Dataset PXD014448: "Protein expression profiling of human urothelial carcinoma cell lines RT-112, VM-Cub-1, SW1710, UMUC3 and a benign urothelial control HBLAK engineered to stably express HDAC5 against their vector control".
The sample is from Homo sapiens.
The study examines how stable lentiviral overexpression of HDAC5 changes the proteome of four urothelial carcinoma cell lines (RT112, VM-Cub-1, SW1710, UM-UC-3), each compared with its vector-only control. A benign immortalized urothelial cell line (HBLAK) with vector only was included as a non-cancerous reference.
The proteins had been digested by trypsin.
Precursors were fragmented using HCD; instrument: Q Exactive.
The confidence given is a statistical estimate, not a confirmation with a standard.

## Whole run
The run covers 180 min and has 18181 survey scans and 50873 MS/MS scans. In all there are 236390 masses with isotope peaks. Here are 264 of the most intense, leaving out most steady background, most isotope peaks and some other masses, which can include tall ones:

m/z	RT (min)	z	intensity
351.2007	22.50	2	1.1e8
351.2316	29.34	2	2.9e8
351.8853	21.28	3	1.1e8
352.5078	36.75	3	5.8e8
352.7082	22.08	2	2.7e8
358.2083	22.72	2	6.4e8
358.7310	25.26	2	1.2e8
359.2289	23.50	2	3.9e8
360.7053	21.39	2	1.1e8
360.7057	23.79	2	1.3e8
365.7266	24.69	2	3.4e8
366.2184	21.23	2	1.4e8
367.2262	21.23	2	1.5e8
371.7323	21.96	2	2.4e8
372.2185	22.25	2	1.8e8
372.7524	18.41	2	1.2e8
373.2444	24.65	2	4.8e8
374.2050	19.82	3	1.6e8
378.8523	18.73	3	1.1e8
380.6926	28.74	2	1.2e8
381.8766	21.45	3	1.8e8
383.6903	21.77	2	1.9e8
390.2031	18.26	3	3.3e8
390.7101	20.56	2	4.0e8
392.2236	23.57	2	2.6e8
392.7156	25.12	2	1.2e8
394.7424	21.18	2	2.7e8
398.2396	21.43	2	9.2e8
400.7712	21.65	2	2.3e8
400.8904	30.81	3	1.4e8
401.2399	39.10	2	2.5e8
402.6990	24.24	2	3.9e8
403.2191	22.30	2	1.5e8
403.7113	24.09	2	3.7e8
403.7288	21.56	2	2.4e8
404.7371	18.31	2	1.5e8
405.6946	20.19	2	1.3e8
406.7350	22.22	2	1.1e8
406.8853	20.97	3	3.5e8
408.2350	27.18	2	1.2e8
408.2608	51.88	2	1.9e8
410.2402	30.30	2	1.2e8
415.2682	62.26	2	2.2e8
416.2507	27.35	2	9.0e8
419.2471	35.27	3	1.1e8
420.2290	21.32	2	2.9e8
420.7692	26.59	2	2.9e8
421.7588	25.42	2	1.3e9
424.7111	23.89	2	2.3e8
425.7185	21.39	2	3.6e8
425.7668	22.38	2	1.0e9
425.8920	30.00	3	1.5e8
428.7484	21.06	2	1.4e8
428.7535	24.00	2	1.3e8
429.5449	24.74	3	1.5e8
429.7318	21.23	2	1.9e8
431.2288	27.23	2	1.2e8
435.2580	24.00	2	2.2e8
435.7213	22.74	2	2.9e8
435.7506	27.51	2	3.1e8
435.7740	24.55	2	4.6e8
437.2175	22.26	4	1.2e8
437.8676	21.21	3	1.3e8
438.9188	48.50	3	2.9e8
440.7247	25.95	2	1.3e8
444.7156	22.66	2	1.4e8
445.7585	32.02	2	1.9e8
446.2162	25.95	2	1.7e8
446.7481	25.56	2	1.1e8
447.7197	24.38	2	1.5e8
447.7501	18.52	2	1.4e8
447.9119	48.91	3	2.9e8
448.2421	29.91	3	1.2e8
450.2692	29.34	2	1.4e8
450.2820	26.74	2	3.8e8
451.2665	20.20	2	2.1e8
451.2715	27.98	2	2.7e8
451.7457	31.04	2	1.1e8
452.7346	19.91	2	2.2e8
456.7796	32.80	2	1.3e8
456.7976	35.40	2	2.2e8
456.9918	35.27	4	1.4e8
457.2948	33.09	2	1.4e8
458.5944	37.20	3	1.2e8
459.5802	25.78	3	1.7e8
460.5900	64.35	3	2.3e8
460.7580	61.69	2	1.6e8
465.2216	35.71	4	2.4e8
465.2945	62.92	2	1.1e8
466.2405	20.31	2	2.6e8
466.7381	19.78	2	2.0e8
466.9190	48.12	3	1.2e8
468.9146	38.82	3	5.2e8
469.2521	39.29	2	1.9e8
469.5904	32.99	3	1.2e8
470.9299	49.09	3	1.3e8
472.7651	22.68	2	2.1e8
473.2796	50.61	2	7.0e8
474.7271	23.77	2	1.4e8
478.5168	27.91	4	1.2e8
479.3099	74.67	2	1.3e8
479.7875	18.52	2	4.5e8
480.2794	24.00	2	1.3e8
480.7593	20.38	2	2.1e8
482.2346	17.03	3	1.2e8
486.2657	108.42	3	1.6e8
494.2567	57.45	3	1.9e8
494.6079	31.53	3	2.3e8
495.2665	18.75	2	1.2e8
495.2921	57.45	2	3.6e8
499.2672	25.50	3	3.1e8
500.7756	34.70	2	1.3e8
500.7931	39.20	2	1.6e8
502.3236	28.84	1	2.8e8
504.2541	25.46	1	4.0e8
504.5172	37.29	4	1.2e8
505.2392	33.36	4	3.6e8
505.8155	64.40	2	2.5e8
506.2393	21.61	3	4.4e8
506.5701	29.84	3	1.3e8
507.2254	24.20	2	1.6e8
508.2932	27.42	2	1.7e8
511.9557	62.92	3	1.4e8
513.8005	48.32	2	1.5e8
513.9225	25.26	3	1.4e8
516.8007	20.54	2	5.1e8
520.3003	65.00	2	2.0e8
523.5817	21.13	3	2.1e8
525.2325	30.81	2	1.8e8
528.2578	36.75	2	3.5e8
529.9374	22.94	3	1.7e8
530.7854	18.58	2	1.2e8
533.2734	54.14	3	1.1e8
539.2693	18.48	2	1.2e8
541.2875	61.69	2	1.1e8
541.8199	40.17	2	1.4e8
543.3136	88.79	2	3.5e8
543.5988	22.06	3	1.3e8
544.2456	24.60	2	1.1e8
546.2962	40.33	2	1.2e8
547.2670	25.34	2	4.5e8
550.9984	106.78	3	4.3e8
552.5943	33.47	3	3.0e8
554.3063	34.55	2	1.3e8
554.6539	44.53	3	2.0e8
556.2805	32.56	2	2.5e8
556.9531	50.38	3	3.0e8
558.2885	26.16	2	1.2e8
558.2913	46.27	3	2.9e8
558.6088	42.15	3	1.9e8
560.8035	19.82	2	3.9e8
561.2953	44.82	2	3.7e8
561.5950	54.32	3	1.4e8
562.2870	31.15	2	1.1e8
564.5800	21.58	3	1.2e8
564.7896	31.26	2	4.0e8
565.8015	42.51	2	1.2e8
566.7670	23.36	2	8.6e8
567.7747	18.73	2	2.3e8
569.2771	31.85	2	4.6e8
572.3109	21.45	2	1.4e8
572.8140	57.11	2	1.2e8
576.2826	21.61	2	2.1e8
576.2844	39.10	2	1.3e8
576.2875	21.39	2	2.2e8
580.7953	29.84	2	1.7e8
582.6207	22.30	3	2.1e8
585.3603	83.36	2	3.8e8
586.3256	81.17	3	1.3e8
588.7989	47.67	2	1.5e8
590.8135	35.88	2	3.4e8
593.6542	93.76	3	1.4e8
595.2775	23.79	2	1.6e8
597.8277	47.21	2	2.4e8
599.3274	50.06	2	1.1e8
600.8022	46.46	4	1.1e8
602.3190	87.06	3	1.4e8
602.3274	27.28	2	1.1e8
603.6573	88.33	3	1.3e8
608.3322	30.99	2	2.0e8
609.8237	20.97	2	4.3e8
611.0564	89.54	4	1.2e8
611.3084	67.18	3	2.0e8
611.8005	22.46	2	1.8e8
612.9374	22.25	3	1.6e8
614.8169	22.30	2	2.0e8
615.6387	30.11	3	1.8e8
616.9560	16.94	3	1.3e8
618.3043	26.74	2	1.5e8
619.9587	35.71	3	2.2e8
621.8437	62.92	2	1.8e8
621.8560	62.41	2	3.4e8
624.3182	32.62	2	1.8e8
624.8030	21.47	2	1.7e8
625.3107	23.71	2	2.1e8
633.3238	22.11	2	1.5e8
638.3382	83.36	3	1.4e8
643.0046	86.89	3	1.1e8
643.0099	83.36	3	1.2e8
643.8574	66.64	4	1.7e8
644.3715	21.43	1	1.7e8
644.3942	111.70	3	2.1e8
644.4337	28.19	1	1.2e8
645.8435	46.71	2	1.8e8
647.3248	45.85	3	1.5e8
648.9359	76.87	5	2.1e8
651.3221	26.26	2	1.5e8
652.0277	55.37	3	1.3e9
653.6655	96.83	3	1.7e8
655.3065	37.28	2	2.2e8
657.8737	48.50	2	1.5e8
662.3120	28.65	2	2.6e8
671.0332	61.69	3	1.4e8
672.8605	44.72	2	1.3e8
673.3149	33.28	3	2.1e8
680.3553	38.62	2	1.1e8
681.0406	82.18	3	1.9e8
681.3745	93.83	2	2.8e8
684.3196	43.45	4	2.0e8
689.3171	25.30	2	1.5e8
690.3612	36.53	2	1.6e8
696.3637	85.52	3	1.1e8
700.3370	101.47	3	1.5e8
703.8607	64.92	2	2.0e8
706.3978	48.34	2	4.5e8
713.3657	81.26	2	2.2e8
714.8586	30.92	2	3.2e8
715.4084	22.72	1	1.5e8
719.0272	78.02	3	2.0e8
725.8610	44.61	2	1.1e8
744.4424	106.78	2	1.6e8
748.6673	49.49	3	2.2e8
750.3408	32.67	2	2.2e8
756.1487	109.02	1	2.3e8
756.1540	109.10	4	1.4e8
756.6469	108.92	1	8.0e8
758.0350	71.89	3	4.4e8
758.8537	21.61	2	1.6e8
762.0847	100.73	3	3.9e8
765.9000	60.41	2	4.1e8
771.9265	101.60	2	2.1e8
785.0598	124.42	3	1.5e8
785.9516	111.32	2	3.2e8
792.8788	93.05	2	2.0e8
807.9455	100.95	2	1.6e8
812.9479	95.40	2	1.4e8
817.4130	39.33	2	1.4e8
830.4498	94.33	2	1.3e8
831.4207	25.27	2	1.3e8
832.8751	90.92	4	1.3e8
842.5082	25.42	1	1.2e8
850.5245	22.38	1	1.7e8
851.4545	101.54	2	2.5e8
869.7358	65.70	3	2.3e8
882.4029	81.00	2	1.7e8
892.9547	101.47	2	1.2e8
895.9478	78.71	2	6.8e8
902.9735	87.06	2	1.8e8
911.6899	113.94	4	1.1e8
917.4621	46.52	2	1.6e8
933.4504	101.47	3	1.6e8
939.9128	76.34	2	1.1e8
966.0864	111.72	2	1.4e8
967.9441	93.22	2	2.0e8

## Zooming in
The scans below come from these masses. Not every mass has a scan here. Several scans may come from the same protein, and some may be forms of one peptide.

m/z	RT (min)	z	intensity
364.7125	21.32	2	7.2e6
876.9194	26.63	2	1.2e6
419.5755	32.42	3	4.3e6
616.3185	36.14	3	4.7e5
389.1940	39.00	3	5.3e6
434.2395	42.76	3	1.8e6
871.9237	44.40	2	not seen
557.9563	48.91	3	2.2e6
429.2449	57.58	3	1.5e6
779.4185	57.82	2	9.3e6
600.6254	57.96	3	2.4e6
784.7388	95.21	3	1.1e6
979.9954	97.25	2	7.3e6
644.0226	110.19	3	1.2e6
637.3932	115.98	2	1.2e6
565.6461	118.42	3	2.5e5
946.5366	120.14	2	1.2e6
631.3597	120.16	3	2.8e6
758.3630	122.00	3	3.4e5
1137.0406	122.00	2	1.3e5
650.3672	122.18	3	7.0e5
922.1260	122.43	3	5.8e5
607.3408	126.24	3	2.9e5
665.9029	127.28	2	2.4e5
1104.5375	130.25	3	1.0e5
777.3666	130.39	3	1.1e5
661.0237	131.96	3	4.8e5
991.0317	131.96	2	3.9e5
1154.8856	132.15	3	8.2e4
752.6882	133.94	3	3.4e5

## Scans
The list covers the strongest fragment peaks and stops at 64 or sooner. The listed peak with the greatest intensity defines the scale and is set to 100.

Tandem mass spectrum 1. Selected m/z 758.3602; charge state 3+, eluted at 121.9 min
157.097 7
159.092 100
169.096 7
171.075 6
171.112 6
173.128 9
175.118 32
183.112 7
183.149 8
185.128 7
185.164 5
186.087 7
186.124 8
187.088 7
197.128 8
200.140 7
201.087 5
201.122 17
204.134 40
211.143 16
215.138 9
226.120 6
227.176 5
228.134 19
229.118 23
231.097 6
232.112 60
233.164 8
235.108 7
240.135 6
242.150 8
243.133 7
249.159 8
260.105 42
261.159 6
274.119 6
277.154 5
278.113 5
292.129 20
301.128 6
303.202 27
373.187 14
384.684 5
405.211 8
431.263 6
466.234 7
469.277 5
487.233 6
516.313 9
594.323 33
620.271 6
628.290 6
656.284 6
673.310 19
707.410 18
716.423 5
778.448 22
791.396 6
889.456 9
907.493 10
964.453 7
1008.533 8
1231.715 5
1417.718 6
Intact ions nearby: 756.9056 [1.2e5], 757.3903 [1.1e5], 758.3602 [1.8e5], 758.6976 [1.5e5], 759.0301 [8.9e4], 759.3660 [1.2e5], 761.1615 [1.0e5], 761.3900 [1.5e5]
First choice: C(cam)VLNWFGDWSTEALYQVGK
Confidence in the match: 0.99
Next best: none found
Protein: Cytoplasmic dynein 1 heavy chain 1 (DYNC1H1, Q14204)
Fragment ions: int VG (157.097); immonium W (159.092); int AL (185.128); y2-H2O (186.124); int LN-CO (200.140); int EA (201.087); y2 (204.134); int LN (228.134); int TE (231.097); a2 (232.112); int LY-CO (249.159); b2 (260.105); int WS (274.119); int LY (277.154); int YQ (292.129); int NW (301.128); y3 (303.202); b3 (373.187); int LYQ (405.211); y4 (431.263); b4 (487.233); y5 (594.323); b5-NH3 (656.284); b5 (673.310); y6 (707.410); y7 (778.448); y8 (907.493); y9 (1008.533)

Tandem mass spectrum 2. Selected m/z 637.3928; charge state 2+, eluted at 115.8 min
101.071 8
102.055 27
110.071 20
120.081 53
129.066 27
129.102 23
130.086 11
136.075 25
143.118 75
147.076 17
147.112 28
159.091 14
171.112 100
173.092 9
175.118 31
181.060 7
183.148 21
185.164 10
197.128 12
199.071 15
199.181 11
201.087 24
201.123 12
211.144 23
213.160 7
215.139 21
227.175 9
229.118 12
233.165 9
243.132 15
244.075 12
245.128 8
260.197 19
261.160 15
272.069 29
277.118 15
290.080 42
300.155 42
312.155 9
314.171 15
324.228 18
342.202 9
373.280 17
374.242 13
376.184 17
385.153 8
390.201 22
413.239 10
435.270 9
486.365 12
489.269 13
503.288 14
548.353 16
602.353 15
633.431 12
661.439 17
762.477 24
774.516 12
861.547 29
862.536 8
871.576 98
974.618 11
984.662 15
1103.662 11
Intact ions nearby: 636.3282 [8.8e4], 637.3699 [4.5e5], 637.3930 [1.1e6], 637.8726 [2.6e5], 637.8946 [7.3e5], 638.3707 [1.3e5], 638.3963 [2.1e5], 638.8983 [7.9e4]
First choice: VAELVEFLLLK
Confidence in the match: 0.99
Next best: none found
Protein: Melanoma-associated antigen C2 (MAGEC2, Q9UBF1)
Fragment ions: immonium E (102.055); immonium F (120.081); y1-H2O (129.102); y1-NH3 (130.086); a2 (143.118); y1 (147.112); b2 (171.112); y2 (260.197); b3 (300.155); int AEL (314.171); int ELV (342.202); y3 (373.280); int FLL (374.242); int VEF (376.184); int EFL (390.201); b4 (413.239); y4 (486.365); int LVEF (489.269); int EFLL (503.288); y5 (633.431); y6 (762.477); y7 (861.547); y8 (974.618); y9 (1103.662)

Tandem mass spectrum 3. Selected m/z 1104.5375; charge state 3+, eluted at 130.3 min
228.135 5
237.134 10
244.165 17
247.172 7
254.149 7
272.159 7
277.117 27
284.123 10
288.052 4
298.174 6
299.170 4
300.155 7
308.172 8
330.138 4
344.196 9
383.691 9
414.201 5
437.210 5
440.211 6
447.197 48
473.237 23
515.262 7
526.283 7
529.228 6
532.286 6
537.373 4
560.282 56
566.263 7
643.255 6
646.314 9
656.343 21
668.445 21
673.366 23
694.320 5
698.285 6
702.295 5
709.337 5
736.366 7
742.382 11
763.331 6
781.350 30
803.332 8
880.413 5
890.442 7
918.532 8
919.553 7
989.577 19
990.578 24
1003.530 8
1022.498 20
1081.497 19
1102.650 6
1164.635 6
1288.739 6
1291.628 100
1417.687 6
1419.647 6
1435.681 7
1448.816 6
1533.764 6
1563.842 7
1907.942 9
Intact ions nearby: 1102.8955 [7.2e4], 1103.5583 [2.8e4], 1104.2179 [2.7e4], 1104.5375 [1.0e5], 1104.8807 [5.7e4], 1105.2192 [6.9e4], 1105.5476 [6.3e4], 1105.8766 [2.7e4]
First choice: (cam)-FGGQLLSFDIGDQPVFEIPLSNVSQC(cam)TTGK
Confidence in the match: 0.40
Next best: none found
Protein: FACT complex subunit SSRP1 (SSRP1, Q08945), if the peptide is right
Fragment ions: int FE (277.117); int PLS (298.174); int GQL (299.170); int PVF (344.196); int IGDQ (414.201); int DQPV (440.211); b4 (447.197); int PVFE (473.237); a5 (532.286); b5 (560.282); y5 (566.263); y12++ (646.314); b6-NH3 (656.343); b6 (673.366); y6 (694.320); b7-H2O (742.382); y7-H2O (763.331); y7 (781.350); y8 (880.413); y16++ (890.442); b9 (1022.498); y10 (1081.497); y12 (1291.628); b13-H2O (1417.687); b13 (1435.681); y14 (1533.764); b17 (1907.942)

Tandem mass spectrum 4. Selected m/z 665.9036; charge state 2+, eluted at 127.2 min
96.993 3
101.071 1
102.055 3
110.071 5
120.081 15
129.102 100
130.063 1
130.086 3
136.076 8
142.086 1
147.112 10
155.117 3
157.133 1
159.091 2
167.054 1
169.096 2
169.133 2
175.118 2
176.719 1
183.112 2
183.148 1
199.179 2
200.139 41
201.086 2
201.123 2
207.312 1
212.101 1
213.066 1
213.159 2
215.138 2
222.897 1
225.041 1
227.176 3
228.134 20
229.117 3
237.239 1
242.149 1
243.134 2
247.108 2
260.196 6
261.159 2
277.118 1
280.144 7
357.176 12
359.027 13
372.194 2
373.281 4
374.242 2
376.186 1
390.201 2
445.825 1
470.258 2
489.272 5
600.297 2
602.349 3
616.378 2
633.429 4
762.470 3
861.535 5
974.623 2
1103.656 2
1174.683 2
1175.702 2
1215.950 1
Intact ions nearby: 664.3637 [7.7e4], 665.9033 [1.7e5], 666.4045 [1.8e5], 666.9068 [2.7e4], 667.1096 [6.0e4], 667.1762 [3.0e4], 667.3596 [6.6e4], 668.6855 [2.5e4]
Against scan 2, this peptide measures about 57.02 Da heavier. Shared peaks include scan 2's y1, y2, y3, y5, y6, y7, y8 and y9. Shifted by that mass: that scan's b2 to 228.134, b3 to 357.176, b4 to 470.258.
First choice: (cam)-VAELVEFLLLK
Confidence in the match: 0.75
Next best: none found
Protein: Melanoma-associated antigen C2 (MAGEC2, Q9UBF1), if the peptide is right
Fragment ions: immonium E (102.055); immonium F (120.081); a1 (129.102); y1-NH3 (130.086); y1 (147.112); int LL-CO (199.179); a2 (200.139); int AE (201.086); int VE-CO (201.123); int LV (213.159); int EL-CO (215.138); int LL (227.176); b2 (228.134); int VE (229.117); int EL (243.134); y2 (260.196); int FL (261.159); int EF (277.118); b3 (357.176); y3 (373.281); int FLL (374.242); int VEF (376.186); int EFL (390.201); b4 (470.258); int LVEF (489.272); y5 (633.429); y6 (762.470); y7 (861.535); y8 (974.623); y9 (1103.656); y10 (1174.683)

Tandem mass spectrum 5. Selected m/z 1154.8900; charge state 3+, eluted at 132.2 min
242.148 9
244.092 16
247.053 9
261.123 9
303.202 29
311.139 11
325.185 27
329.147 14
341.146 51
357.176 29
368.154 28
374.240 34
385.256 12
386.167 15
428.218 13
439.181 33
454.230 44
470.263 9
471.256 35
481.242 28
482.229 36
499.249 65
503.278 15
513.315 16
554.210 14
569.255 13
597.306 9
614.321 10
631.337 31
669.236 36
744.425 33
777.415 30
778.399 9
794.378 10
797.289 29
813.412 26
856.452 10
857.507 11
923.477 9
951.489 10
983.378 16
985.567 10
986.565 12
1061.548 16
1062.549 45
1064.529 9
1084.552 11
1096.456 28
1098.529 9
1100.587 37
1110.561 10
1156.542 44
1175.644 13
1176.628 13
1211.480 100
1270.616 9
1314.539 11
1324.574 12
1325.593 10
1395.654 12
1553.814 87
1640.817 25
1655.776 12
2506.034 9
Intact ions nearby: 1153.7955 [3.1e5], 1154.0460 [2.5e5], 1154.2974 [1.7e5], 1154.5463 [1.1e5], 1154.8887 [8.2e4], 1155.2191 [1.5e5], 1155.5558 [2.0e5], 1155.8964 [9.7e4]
First choice: EAANLPPEDDDQWLDLSPDQLDQLLQEAVGK
Confidence in the match: 0.90
Next best: none found
Protein: Protein ecdysoneless homolog (ECD, O95905)
Fragment ions: y3 (303.202); int NLP (325.185); int QEA (329.147); int PDQ (341.146); int DQL (357.176); b4-H2O (368.154); y4 (374.240); b4 (386.167); int PPED (439.181); int PDQL (454.230); int LDQL (470.263); a5 (471.256); b5-H2O (481.242); b5-NH3 (482.229); b5 (499.249); y5 (503.278); int PPEDD (554.210); int PDQLD (569.255); y6-NH3 (614.321); y6 (631.337); int PPEDDD (669.236); y7 (744.425); y14++ (777.415); y8 (857.507); y9 (985.567); y9 iso1 (986.565); y19++ (1084.552); y10 (1100.587); y14 (1553.814)

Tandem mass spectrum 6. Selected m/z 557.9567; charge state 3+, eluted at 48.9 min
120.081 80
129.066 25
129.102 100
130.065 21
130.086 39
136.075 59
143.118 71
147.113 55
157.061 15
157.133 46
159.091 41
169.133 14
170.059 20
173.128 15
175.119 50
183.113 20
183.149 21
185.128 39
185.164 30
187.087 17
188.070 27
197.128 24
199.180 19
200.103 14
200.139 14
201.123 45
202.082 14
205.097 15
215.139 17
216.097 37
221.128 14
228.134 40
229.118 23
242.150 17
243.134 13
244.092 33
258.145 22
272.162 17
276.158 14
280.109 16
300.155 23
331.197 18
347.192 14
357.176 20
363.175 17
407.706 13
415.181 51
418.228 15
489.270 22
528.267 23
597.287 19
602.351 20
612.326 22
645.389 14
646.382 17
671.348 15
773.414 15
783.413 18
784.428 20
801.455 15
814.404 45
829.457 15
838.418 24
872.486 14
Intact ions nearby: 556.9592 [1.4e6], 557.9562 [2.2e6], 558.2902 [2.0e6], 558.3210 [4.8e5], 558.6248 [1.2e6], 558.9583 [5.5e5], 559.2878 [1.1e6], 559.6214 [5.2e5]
First choice: (cam)-IEDLSQQAQLAAAEK
Confidence in the match: 0.75
Next best: none found
Protein: Nascent polypeptide-associated complex subunit alpha, muscle-specific form (NACA, E9PAV3), if the peptide is right
Fragment ions: y1-H2O (129.102); y1-NH3 (130.086); a1 (143.118); y1 (147.113); y2-H2O (258.145); a2 (272.162); y2 (276.158); b2 (300.155); y3 (347.192); b3 (415.181); y4 (418.228); y5 (489.270); b4 (528.267); b5-H2O (597.287); y6 (602.351); y8-NH3 (784.428); y8 (801.455)

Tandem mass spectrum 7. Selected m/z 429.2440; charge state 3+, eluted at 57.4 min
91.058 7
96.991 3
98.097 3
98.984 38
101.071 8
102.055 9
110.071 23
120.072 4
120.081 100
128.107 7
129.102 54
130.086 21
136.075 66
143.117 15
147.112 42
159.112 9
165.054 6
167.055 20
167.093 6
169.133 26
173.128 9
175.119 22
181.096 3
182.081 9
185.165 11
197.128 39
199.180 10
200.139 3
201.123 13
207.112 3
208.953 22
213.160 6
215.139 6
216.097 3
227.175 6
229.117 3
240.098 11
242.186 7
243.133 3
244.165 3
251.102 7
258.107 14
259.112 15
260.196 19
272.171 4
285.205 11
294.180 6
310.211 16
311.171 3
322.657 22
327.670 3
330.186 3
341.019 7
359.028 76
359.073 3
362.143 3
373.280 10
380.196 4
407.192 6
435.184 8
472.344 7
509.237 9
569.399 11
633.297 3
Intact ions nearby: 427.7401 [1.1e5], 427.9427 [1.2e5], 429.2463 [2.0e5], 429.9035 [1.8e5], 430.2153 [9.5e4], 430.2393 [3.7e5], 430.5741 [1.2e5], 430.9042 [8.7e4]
First choice: YKDYFPVILK
Confidence in the match: 0.99
Next best: none found
Protein: Melanoma-associated antigen C2 (MAGEC2, Q9UBF1)
Fragment ions: immonium F (120.081); y1-H2O (129.102); y1-NH3 (130.086); immonium Y (136.075); y1 (147.112); y2-H2O (242.186); y2 (260.196); y5++ (285.205); int PVI (310.211); y3 (373.280); b3 (407.192); y4 (472.344); y5 (569.399)

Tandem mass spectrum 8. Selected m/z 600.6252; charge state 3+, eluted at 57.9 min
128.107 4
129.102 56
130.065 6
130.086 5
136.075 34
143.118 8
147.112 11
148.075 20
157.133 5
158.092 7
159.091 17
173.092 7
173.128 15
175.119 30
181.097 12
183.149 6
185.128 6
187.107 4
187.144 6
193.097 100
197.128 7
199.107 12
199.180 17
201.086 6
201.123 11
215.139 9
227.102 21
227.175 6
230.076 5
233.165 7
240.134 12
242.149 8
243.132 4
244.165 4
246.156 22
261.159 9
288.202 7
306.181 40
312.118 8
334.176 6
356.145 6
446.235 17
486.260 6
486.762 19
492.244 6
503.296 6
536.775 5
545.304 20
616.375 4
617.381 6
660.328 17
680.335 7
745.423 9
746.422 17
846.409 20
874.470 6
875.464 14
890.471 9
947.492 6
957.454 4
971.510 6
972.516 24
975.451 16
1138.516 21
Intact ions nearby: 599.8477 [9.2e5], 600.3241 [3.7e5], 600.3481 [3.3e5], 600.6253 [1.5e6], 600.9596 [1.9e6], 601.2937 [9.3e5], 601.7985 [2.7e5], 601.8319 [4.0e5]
First choice: (cam)-YLAEKYEWDVAEAR
Confidence in the match: 0.75
Next best: none found
Protein: Elongation factor 2 (EEF2, P13639), if the peptide is right
Fragment ions: immonium Y (136.075); int LA-CO (157.133); y1-NH3 (158.092); immonium W (159.091); int AE-CO (173.092); y1 (175.119); int LA (185.128); a1 (193.097); int AE (201.086); y2 (246.156); a2 (306.181); b2 (334.176); y4 (446.235); int AEKY (492.244); y5 (545.304); y6 (660.328); y7 (846.409); y8 (975.451); y9 (1138.516)

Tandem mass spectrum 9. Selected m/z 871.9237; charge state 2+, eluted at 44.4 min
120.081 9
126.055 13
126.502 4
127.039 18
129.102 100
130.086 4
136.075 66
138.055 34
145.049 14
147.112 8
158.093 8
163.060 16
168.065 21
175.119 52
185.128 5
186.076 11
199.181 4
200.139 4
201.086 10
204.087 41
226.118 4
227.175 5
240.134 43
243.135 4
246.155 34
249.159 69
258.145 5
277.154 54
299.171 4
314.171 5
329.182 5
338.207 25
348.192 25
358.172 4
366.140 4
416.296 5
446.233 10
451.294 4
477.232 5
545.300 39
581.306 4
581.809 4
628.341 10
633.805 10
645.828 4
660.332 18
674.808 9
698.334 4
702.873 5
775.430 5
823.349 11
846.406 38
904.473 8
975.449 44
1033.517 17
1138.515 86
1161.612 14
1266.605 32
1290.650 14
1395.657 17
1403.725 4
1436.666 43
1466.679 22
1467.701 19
First choice: YLAEKYEWDVAEAR
Confidence in the match: 0.99
Next best: none found
Protein: Elongation factor 2 (EEF2, P13639)
Fragment ions: immonium Y (136.075); y1-NH3 (158.093); y1 (175.119); int LA (185.128); int AE (201.086); int EK-H2O (240.134); y2 (246.155); a2 (249.159); int EK (258.145); b2 (277.154); int LAE (314.171); int AEK (329.182); b3 (348.192); y3-NH3 (358.172); y4 (446.233); b4 (477.232); y5 (545.300); y10++ (633.805); y6 (660.332); y11++ (698.334); y7 (846.406); y8 (975.449); y9 (1138.515); y10 (1266.605); y11 (1395.657); y12 (1466.679)

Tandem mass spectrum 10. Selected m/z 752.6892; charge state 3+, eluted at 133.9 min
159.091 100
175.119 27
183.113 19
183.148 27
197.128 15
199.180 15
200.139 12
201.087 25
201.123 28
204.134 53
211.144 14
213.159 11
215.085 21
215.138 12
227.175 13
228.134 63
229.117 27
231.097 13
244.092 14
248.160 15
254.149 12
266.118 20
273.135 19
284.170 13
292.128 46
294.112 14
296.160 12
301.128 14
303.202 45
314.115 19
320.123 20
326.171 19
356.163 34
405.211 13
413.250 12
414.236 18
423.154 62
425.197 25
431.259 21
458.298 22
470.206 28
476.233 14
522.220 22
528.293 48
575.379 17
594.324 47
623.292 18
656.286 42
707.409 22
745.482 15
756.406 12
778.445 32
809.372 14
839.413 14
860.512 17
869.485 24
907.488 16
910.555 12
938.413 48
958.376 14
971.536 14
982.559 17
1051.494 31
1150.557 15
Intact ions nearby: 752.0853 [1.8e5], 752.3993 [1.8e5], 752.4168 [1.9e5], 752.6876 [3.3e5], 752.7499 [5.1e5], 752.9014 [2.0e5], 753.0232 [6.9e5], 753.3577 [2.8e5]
Relative to scan 1, the neutral mass is about 17.01 Da lighter. Recurring here: that scan's y2, y3, y4, y5, y6, y7 and y8. Moved by the same mass: that scan's b5 to 656.286.
First choice: C(pyrocam)VLNWFGDWSTEALYQVGK
Confidence in the match: 0.70
Next best: none found
Protein: Cytoplasmic dynein 1 heavy chain 1 (DYNC1H1, Q14204), if the peptide is right
Fragment ions: immonium W (159.091); y2 (204.134); a2 (215.085); y3 (303.202); int FGD (320.123); b3 (356.163); int LYQ (405.211); y4-H2O (413.250); y4-NH3 (414.236); y4 (431.259); b4 (470.206); y5 (594.324); b5 (656.286); y6 (707.409); y7 (778.445); y8 (907.488); b8-NH3 (958.376)

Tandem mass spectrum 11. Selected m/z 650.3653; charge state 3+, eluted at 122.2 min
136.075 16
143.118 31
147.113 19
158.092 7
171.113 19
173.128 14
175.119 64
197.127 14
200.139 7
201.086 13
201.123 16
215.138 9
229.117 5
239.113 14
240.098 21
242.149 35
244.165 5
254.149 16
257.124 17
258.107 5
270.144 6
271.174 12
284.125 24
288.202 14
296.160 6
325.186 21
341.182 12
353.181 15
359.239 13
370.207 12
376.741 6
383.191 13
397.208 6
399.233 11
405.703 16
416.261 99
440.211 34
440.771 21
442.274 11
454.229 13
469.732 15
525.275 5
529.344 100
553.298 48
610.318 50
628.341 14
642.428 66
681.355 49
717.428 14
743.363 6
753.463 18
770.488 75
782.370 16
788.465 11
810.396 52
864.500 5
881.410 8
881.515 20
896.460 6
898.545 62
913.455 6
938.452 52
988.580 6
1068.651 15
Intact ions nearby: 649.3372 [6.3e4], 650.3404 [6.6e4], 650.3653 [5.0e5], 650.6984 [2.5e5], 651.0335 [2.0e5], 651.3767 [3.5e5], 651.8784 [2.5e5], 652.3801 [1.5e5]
First choice: (cam)-VPADLGAEAGLQQLLGALR
Confidence in the match: 0.75
Next best: none found
Protein: Sepiapterin reductase (SPR, P35270), if the peptide is right
Fragment ions: int LG-CO (143.118); y1-NH3 (158.092); int LG (171.113); y1 (175.119); int AE (201.086); int DL-CO (201.123); int DL (229.117); int GAE-H2O (240.098); int LQ (242.149); b2 (254.149); int QQ (257.124); int GAE (258.107); y2-NH3 (271.174); int PAD (284.125); y2 (288.202); b3 (325.186); y3 (359.239); int LQQ (370.207); int PADL (397.208); y4-NH3 (399.233); y4 (416.261); b4 (440.211); int PADLG (454.229); y5 (529.344); b5 (553.298); b6 (610.318); y6 (642.428); b7 (681.355); y7-NH3 (753.463); y7 (770.488); b8 (810.396); y8-NH3 (881.515); y8 (898.545); b10 (938.452); y10 (1068.651)

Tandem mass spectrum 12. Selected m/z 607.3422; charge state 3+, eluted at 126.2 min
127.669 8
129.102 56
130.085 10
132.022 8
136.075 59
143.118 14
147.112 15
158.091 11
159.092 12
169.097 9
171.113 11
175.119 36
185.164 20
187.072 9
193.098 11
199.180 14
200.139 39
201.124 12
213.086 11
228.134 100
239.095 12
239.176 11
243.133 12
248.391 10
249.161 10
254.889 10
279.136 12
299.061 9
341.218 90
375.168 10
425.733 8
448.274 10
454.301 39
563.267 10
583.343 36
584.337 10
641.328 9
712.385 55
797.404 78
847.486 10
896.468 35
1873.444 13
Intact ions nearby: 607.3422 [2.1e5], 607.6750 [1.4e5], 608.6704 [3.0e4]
First choice: (cam)-VAIIEELVVGYETSLK
Confidence in the match: 0.75
Next best: none found
Protein: N-alpha-acetyltransferase 15, NatA auxiliary subunit (NAA15, Q9BXJ9), if the peptide is right
Fragment ions: a1 (129.102); y1-NH3 (130.085); immonium Y (136.075); y1 (147.112); a2 (200.139); int SL (201.124); b2 (228.134); int IE (243.133); b3 (341.218); y4 (448.274); b4 (454.301); b5 (583.343); b6 (712.385); y7 (797.404); y8 (896.468)

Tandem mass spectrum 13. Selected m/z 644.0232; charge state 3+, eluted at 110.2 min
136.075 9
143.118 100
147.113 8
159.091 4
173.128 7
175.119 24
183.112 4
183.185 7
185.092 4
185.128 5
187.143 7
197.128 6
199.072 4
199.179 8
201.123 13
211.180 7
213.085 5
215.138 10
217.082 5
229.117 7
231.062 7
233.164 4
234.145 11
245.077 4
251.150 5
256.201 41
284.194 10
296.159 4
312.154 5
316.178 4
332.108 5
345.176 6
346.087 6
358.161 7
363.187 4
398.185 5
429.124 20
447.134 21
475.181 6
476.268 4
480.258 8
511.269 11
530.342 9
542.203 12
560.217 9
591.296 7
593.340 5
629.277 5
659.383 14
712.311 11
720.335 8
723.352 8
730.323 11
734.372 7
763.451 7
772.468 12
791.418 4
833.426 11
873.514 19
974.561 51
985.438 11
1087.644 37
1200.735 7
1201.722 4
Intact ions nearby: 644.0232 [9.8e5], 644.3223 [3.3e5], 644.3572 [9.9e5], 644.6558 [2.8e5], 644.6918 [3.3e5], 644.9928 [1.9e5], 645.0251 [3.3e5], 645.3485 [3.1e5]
First choice: (cam)-ILDDDTIITTLENLKR
Confidence in the match: 0.70
Next best: none found
Protein: Cytoplasmic dynein 1 heavy chain 1 (DYNC1H1, Q14204), if the peptide is right
Fragment ions: a1 (143.118); y1 (175.119); int TI-CO (187.143); int TI-H2O (197.128); int DT-H2O (199.072); int LD-CO (201.123); int TI (215.138); int DT (217.082); int LD (229.117); int DD (231.062); a2 (256.201); b2 (284.194); int DDT (332.108); int DDD (346.087); int DDDT (447.134); y4 (530.342); b5 (629.277); y5 (659.383); b6-H2O (712.311); b6 (730.323); y6 (772.468); y7 (873.514); y8 (974.561); y9 (1087.644); y10 (1200.735)

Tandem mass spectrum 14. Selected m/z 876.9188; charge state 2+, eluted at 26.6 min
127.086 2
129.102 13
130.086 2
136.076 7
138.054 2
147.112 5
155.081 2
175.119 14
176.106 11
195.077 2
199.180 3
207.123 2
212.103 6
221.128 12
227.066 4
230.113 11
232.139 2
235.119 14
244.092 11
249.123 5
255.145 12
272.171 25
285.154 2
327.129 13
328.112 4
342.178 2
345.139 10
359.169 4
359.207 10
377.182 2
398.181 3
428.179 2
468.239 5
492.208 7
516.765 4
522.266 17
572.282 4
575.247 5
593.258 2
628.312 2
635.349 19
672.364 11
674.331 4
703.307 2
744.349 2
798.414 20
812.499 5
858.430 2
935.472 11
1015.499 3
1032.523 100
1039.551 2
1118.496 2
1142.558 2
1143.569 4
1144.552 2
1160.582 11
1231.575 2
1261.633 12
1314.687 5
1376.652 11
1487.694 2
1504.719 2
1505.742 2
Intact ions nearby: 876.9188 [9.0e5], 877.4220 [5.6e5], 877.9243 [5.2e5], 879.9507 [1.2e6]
First choice: FTQDTQPHYIYSPR
Confidence in the match: 0.99
Next best: none found
Protein: Cytoplasmic dynein 1 heavy chain 1 (DYNC1H1, Q14204)
Fragment ions: immonium Y (136.076); y1 (175.119); int PH-CO (207.123); int TQ-H2O (212.103); a2 (221.128); int TQ (230.113); int PH (235.119); int QD (244.092); b2 (249.123); y2-NH3 (255.145); y2 (272.171); int TQD-H2O (327.129); y3-NH3 (342.178); int TQD (345.139); b3-H2O (359.169); y3 (359.207); b3 (377.182); int PHY (398.181); y7++ (468.239); b4 (492.208); y8++ (516.765); y4 (522.266); y9-NH3++ (572.282); b5-H2O (575.247); b5 (593.258); y5 (635.349); int PHYIY (674.331); b6-H2O (703.307); y12-NH3++ (744.349); y6 (798.414); y7 (935.472); y8-NH3 (1015.499); y8 (1032.523); b9 (1118.496); y9 (1160.582); b10 (1231.575); y10 (1261.633); y11 (1376.652); y12-NH3 (1487.694); y12 (1504.719)

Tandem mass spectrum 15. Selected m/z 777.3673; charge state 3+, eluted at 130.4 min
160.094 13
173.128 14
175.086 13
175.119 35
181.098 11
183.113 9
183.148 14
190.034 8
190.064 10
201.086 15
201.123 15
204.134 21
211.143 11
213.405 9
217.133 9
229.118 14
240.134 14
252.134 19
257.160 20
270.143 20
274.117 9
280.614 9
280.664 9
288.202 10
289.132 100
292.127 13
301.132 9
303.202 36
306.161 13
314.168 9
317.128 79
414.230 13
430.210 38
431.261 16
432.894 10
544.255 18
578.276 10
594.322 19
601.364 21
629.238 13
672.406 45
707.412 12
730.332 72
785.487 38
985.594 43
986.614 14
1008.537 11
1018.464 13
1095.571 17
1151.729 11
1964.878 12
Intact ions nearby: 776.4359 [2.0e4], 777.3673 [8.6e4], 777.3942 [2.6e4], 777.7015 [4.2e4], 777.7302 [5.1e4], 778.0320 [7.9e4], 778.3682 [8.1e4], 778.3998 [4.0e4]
Compared with scan 1, the neutral mass is about 57.02 Da heavier. Shared peaks include that scan's y2, y3, y4, y5, y6 and y9. Shifted by that mass: that scan's b2 to 317.128, b3 to 430.210, b4 to 544.255, b5 to 730.332.
First choice: (cam)-C(cam)VLNWFGDWSTEALYQVGK
Confidence in the match: 0.75
Next best: none found
Protein: Cytoplasmic dynein 1 heavy chain 1 (DYNC1H1, Q14204), if the peptide is right
Fragment ions: a1 (190.064); int EA (201.086); y2 (204.134); int WS (274.117); a2 (289.132); int YQ (292.127); int NW (301.132); y3 (303.202); b2 (317.128); y4-NH3 (414.230); b3 (430.210); y4 (431.261); b4 (544.255); y5 (594.322); y6 (707.412); b5 (730.332); y9 (1008.537); y10 (1095.571)

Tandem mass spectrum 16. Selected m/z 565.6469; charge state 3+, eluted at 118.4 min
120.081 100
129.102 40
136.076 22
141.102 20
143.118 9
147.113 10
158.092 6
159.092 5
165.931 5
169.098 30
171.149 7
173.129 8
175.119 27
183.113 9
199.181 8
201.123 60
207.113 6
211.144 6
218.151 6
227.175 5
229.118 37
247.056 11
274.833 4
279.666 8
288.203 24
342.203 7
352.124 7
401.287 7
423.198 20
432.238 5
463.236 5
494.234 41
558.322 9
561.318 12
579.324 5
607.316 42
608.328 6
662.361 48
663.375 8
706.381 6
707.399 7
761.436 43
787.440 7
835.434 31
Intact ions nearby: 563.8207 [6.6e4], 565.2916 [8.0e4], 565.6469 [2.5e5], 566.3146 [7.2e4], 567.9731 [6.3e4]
First choice: (cam)-LHDAIVEVVTC(cam)LLR
Confidence in the match: 0.70
Next best: none found
Protein: Dynamin-1-like protein (DNM1L, O00429), if the peptide is right
Fragment ions: a1 (143.118); y1-NH3 (158.092); int VT-CO (173.129); y1 (175.119); int VT-H2O (183.113); int LL-CO (199.181); int VT (201.123); int LL (227.175); int VE (229.118); y2 (288.203); int IVE (342.203); y3 (401.287); b3 (423.198); b4 (494.234); y4 (561.318); a5 (579.324); b5 (607.316); y5 (662.361); b6 (706.381); y6 (761.436); b7 (835.434)

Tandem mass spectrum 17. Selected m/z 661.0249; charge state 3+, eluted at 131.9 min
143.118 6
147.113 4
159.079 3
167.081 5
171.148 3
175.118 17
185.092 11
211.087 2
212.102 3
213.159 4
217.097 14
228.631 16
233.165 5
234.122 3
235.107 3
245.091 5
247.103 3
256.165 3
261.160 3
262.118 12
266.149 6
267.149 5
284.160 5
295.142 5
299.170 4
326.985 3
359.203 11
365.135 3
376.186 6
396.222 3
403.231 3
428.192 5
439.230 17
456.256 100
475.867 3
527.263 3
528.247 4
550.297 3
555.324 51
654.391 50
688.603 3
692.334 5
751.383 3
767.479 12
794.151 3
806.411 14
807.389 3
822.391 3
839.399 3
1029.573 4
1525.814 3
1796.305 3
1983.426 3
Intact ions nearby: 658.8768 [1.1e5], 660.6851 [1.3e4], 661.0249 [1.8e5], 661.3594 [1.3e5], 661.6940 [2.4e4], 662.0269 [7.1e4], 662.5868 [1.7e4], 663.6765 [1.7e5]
First choice: FNPSVFFLDFLVVPPSR
Confidence in the match: 0.99
Next best: none found
Protein: DNA-directed RNA polymerase I subunit RPA1 (POLR1A, O95602)
Fragment ions: int PS-H2O (167.081); y1 (175.118); int PS (185.092); int NP (212.102); int LV (213.159); y4++ (228.631); int FL-CO (233.165); a2 (234.122); b2-NH3 (245.091); int FL (261.160); b2 (262.118); int PSV-H2O (266.149); int FF-CO (267.149); int PSV (284.160); int FF (295.142); y3 (359.203); int FLD (376.186); b4-H2O (428.192); y4-NH3 (439.230); y4 (456.256); b5-H2O (527.263); b5-NH3 (528.247); y5 (555.324); y6 (654.391); b6 (692.334); y7 (767.479); b7 (839.399); y9 (1029.573); b13 (1525.814)

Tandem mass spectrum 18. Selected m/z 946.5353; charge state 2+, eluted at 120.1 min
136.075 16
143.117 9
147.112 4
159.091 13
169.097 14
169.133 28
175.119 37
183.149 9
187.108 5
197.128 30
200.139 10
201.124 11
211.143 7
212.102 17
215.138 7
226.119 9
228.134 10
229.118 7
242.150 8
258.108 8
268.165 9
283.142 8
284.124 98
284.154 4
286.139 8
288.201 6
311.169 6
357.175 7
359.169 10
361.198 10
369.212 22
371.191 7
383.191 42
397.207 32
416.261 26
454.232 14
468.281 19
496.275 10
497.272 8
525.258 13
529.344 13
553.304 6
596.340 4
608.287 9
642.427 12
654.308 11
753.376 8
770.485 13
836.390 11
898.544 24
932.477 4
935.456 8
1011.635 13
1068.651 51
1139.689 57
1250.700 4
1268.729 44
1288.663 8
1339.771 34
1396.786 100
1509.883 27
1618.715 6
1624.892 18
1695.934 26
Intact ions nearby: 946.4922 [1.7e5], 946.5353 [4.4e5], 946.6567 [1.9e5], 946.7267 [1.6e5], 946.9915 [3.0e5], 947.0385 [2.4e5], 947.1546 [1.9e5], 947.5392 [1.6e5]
First choice: VPADLGAEAGLQQLLGALR
Confidence in the match: 0.99
Next best: none found
Protein: Sepiapterin reductase (SPR, P35270)
Fragment ions: int PA (169.097); a2 (169.133); y1 (175.119); b2 (197.128); int DL-CO (201.124); int DL (229.118); int LQ (242.150); int GAE (258.108); b3 (268.165); int PAD (284.124); int DLG (286.139); y2 (288.201); int ADLG (357.175); int LGAE (371.191); b4 (383.191); int PADL (397.207); y4 (416.261); int PADLG (454.232); a5 (468.281); b5 (496.275); y5 (529.344); y6 (642.427); b8 (753.376); y7 (770.485); y8 (898.544); y9 (1011.635); y10 (1068.651); y11 (1139.689); y12 (1268.729); y13 (1339.771); y14 (1396.786); y15 (1509.883); y16 (1624.892); y17 (1695.934)

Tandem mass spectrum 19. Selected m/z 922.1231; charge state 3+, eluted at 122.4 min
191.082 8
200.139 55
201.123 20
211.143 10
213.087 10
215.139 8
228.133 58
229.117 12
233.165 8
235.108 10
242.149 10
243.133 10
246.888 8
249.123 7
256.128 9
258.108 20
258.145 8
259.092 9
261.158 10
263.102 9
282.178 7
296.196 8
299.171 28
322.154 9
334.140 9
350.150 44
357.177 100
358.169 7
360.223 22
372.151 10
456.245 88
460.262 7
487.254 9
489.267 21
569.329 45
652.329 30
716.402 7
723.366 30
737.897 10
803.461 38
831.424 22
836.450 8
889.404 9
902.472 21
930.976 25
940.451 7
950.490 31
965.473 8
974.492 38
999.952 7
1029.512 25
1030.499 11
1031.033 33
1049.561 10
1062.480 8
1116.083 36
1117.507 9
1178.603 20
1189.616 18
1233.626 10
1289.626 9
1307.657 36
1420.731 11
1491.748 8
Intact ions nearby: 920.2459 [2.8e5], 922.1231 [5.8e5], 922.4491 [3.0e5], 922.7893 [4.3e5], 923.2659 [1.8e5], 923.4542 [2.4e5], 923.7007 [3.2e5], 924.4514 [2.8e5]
First choice: (cam)-VAEVLFDAADANAIEEVNLAYENVK
Confidence in the match: 0.75
Next best: none found
Protein: Cytoplasmic dynein 1 heavy chain 1 (DYNC1H1, Q14204), if the peptide is right
Fragment ions: a2 (200.139); int EV-CO (201.123); int IE-CO (215.139); b2 (228.133); int EV (229.117); int LF-CO (233.165); int AY (235.108); int IE (243.133); int DAA (258.108); int EE (259.092); int LF (261.158); int FD (263.102); int NAI (299.171); int FDA (334.140); b3 (357.177); y3 (360.223); int ADAN (372.151); b4 (456.245); y4 (489.267); b5 (569.329); y5 (652.329); b6 (716.402); y6 (723.366); b7 (831.424); y7 (836.450); y8 (950.490); y9 (1049.561); y10 (1178.603); y11-H2O (1289.626); y11 (1307.657); y12 (1420.731)

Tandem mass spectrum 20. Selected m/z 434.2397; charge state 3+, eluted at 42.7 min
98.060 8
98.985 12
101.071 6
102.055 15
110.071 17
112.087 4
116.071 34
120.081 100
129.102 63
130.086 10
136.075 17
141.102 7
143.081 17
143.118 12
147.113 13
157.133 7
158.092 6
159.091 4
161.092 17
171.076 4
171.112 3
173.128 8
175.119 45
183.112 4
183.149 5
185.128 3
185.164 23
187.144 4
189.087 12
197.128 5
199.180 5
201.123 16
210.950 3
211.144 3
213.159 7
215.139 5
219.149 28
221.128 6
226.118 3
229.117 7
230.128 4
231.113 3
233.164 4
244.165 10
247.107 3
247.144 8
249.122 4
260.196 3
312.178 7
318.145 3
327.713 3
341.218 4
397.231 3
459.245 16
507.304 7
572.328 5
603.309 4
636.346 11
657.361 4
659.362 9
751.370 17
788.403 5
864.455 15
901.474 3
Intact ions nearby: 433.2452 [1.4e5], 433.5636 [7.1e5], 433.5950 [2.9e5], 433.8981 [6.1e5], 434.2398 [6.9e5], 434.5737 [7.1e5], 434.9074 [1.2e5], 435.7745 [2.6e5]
First choice: (cam)-VKDLESLFHR
Confidence in the match: 0.55
Next best: VKD(cam)LESLFHR, probability 0.05; VK(cam)DLESLFHR, probability 0.05
The site of the modification is ambiguous.
Protein: Lamin-B2 (LMNB2, Q03252), if the peptide is right
Fragment ions for the leading candidate: immonium E (102.055); immonium H (110.071); immonium R-NH3 (112.087); immonium F (120.081); a1 (129.102); y1-NH3 (158.092); y1 (175.119); y3++ (230.128); y2 (312.178); y3 (459.245); y4 (572.328); y5 (659.362); y6 (788.403)

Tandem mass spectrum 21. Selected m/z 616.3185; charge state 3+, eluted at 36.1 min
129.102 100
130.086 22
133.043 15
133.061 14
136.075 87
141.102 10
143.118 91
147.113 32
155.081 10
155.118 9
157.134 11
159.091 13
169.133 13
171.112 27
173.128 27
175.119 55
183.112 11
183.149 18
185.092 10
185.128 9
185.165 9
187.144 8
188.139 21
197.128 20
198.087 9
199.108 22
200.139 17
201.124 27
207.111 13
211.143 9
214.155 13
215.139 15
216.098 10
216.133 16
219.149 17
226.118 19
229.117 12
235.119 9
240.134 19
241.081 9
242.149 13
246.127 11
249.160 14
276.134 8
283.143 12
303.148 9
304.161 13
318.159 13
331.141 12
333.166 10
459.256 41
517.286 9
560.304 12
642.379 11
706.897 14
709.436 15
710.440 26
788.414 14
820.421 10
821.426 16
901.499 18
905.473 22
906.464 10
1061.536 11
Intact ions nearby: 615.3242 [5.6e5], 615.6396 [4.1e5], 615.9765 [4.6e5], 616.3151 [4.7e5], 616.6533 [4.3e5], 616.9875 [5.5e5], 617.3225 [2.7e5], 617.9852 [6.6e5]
First choice: IQPPRGC(cam)LFYGPPGTGK via the M+2 peak
Confidence in the match: 0.35
Next best: none found
Protein: ATPase family AAA domain-containing protein 2 (ATAD2, Q6PL18) (or a close relative), if the peptide is right
Fragment ions: y1-H2O (129.102); y1-NH3 (130.086); immonium C(cam) (133.043); immonium Y (136.075); y1 (147.113); int GTG-H2O (198.087); a2 (214.155); int GTG (216.098); b2 (242.149); int GC(cam)L (331.141); y5 (459.256); b15++ (821.426); b8-NH3 (905.473)

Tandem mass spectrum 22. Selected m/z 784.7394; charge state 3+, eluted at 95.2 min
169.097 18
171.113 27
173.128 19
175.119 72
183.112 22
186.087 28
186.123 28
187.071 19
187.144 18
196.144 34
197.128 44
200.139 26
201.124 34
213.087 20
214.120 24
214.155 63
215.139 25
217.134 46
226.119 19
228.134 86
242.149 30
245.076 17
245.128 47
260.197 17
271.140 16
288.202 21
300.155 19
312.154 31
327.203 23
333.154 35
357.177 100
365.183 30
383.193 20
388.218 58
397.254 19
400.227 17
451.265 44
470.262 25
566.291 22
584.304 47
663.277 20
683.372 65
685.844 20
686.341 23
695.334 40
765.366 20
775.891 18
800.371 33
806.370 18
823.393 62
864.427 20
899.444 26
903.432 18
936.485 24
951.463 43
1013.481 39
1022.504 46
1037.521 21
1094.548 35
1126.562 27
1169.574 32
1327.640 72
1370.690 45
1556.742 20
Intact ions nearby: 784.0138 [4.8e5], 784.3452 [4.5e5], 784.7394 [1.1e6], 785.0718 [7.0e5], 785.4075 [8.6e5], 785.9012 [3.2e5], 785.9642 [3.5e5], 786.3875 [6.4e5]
First choice: (cam)-LGEINVIGEPFLNVNC(cam)EHIK
Confidence in the match: 0.90
Next best: none found
Protein: DNA replication licensing factor MCM4 (MCM4, P33991)
Fragment ions: b1 (171.113); a2 (200.139); b2 (228.134); y2 (260.197); int GEI (300.155); int INV (327.203); b3 (357.177); y3 (397.254); b4 (470.262); b5-H2O (566.291); b5 (584.304); b6 (683.372); y11++ (685.844); y11++ iso1 (686.341); y6 (800.371); y7 (899.444); y8 (1013.481); b19-H2O++ (1094.548); y9 (1126.562); y11 (1370.690); y13 (1556.742)

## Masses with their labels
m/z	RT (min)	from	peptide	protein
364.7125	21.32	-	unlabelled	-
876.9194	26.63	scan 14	FTQDTQPHYIYSPR	DYNC1H1
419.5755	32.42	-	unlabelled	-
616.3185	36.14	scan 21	IQPPRGC(cam)LFYGPPGTGK via the M+2 peak (only a guess)	ATAD2 (or a close relative), if the peptide is right
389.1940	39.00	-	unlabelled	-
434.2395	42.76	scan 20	(cam)-VKDLESLFHR (uncertain)	LMNB2, if the peptide is right
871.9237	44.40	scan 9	YLAEKYEWDVAEAR	EEF2
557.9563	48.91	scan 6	(cam)-IEDLSQQAQLAAAEK (uncertain)	NACA, if the peptide is right
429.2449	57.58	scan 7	YKDYFPVILK	MAGEC2
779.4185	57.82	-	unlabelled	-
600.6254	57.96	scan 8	(cam)-YLAEKYEWDVAEAR (uncertain)	EEF2, if the peptide is right
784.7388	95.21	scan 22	(cam)-LGEINVIGEPFLNVNC(cam)EHIK	MCM4
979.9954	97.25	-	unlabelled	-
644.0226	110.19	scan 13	(cam)-ILDDDTIITTLENLKR (uncertain)	DYNC1H1, if the peptide is right
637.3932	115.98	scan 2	VAELVEFLLLK	MAGEC2
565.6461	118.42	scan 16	(cam)-LHDAIVEVVTC(cam)LLR (uncertain)	DNM1L, if the peptide is right
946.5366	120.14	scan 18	VPADLGAEAGLQQLLGALR	SPR
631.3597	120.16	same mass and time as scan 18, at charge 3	VPADLGAEAGLQQLLGALR	SPR
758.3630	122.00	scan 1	C(cam)VLNWFGDWSTEALYQVGK	DYNC1H1
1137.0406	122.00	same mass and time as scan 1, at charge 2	C(cam)VLNWFGDWSTEALYQVGK	DYNC1H1
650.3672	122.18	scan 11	(cam)-VPADLGAEAGLQQLLGALR (uncertain)	SPR, if the peptide is right
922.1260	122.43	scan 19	(cam)-VAEVLFDAADANAIEEVNLAYENVK (uncertain)	DYNC1H1, if the peptide is right
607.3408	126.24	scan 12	(cam)-VAIIEELVVGYETSLK (uncertain)	NAA15, if the peptide is right
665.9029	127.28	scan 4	(cam)-VAELVEFLLLK (uncertain)	MAGEC2, if the peptide is right
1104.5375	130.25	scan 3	(cam)-FGGQLLSFDIGDQPVFEIPLSNVSQC(cam)TTGK (only a guess)	SSRP1, if the peptide is right
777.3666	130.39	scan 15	(cam)-C(cam)VLNWFGDWSTEALYQVGK (uncertain)	DYNC1H1, if the peptide is right
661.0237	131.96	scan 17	FNPSVFFLDFLVVPPSR	POLR1A
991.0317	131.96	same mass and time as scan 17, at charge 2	FNPSVFFLDFLVVPPSR	POLR1A
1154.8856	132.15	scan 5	EAANLPPEDDDQWLDLSPDQLDQLLQEAVGK	ECD
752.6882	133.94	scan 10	C(pyrocam)VLNWFGDWSTEALYQVGK (uncertain)	DYNC1H1, if the peptide is right

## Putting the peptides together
- Scans 1 and 14: 2 peptides of Cytoplasmic dynein 1 heavy chain 1 (DYNC1H1, Q14204). These scans cover residues 2784-2797 and 3089-3107 of its 4646 residues. Scans 10, 13, 15 and 19 may belong here too.
- Scans 2 and 7: 2 peptides of Melanoma-associated antigen C2 (MAGEC2, Q9UBF1). These scans cover residues 145-155 and 174-183 of its 373 residues. Scan 4 may belong here too.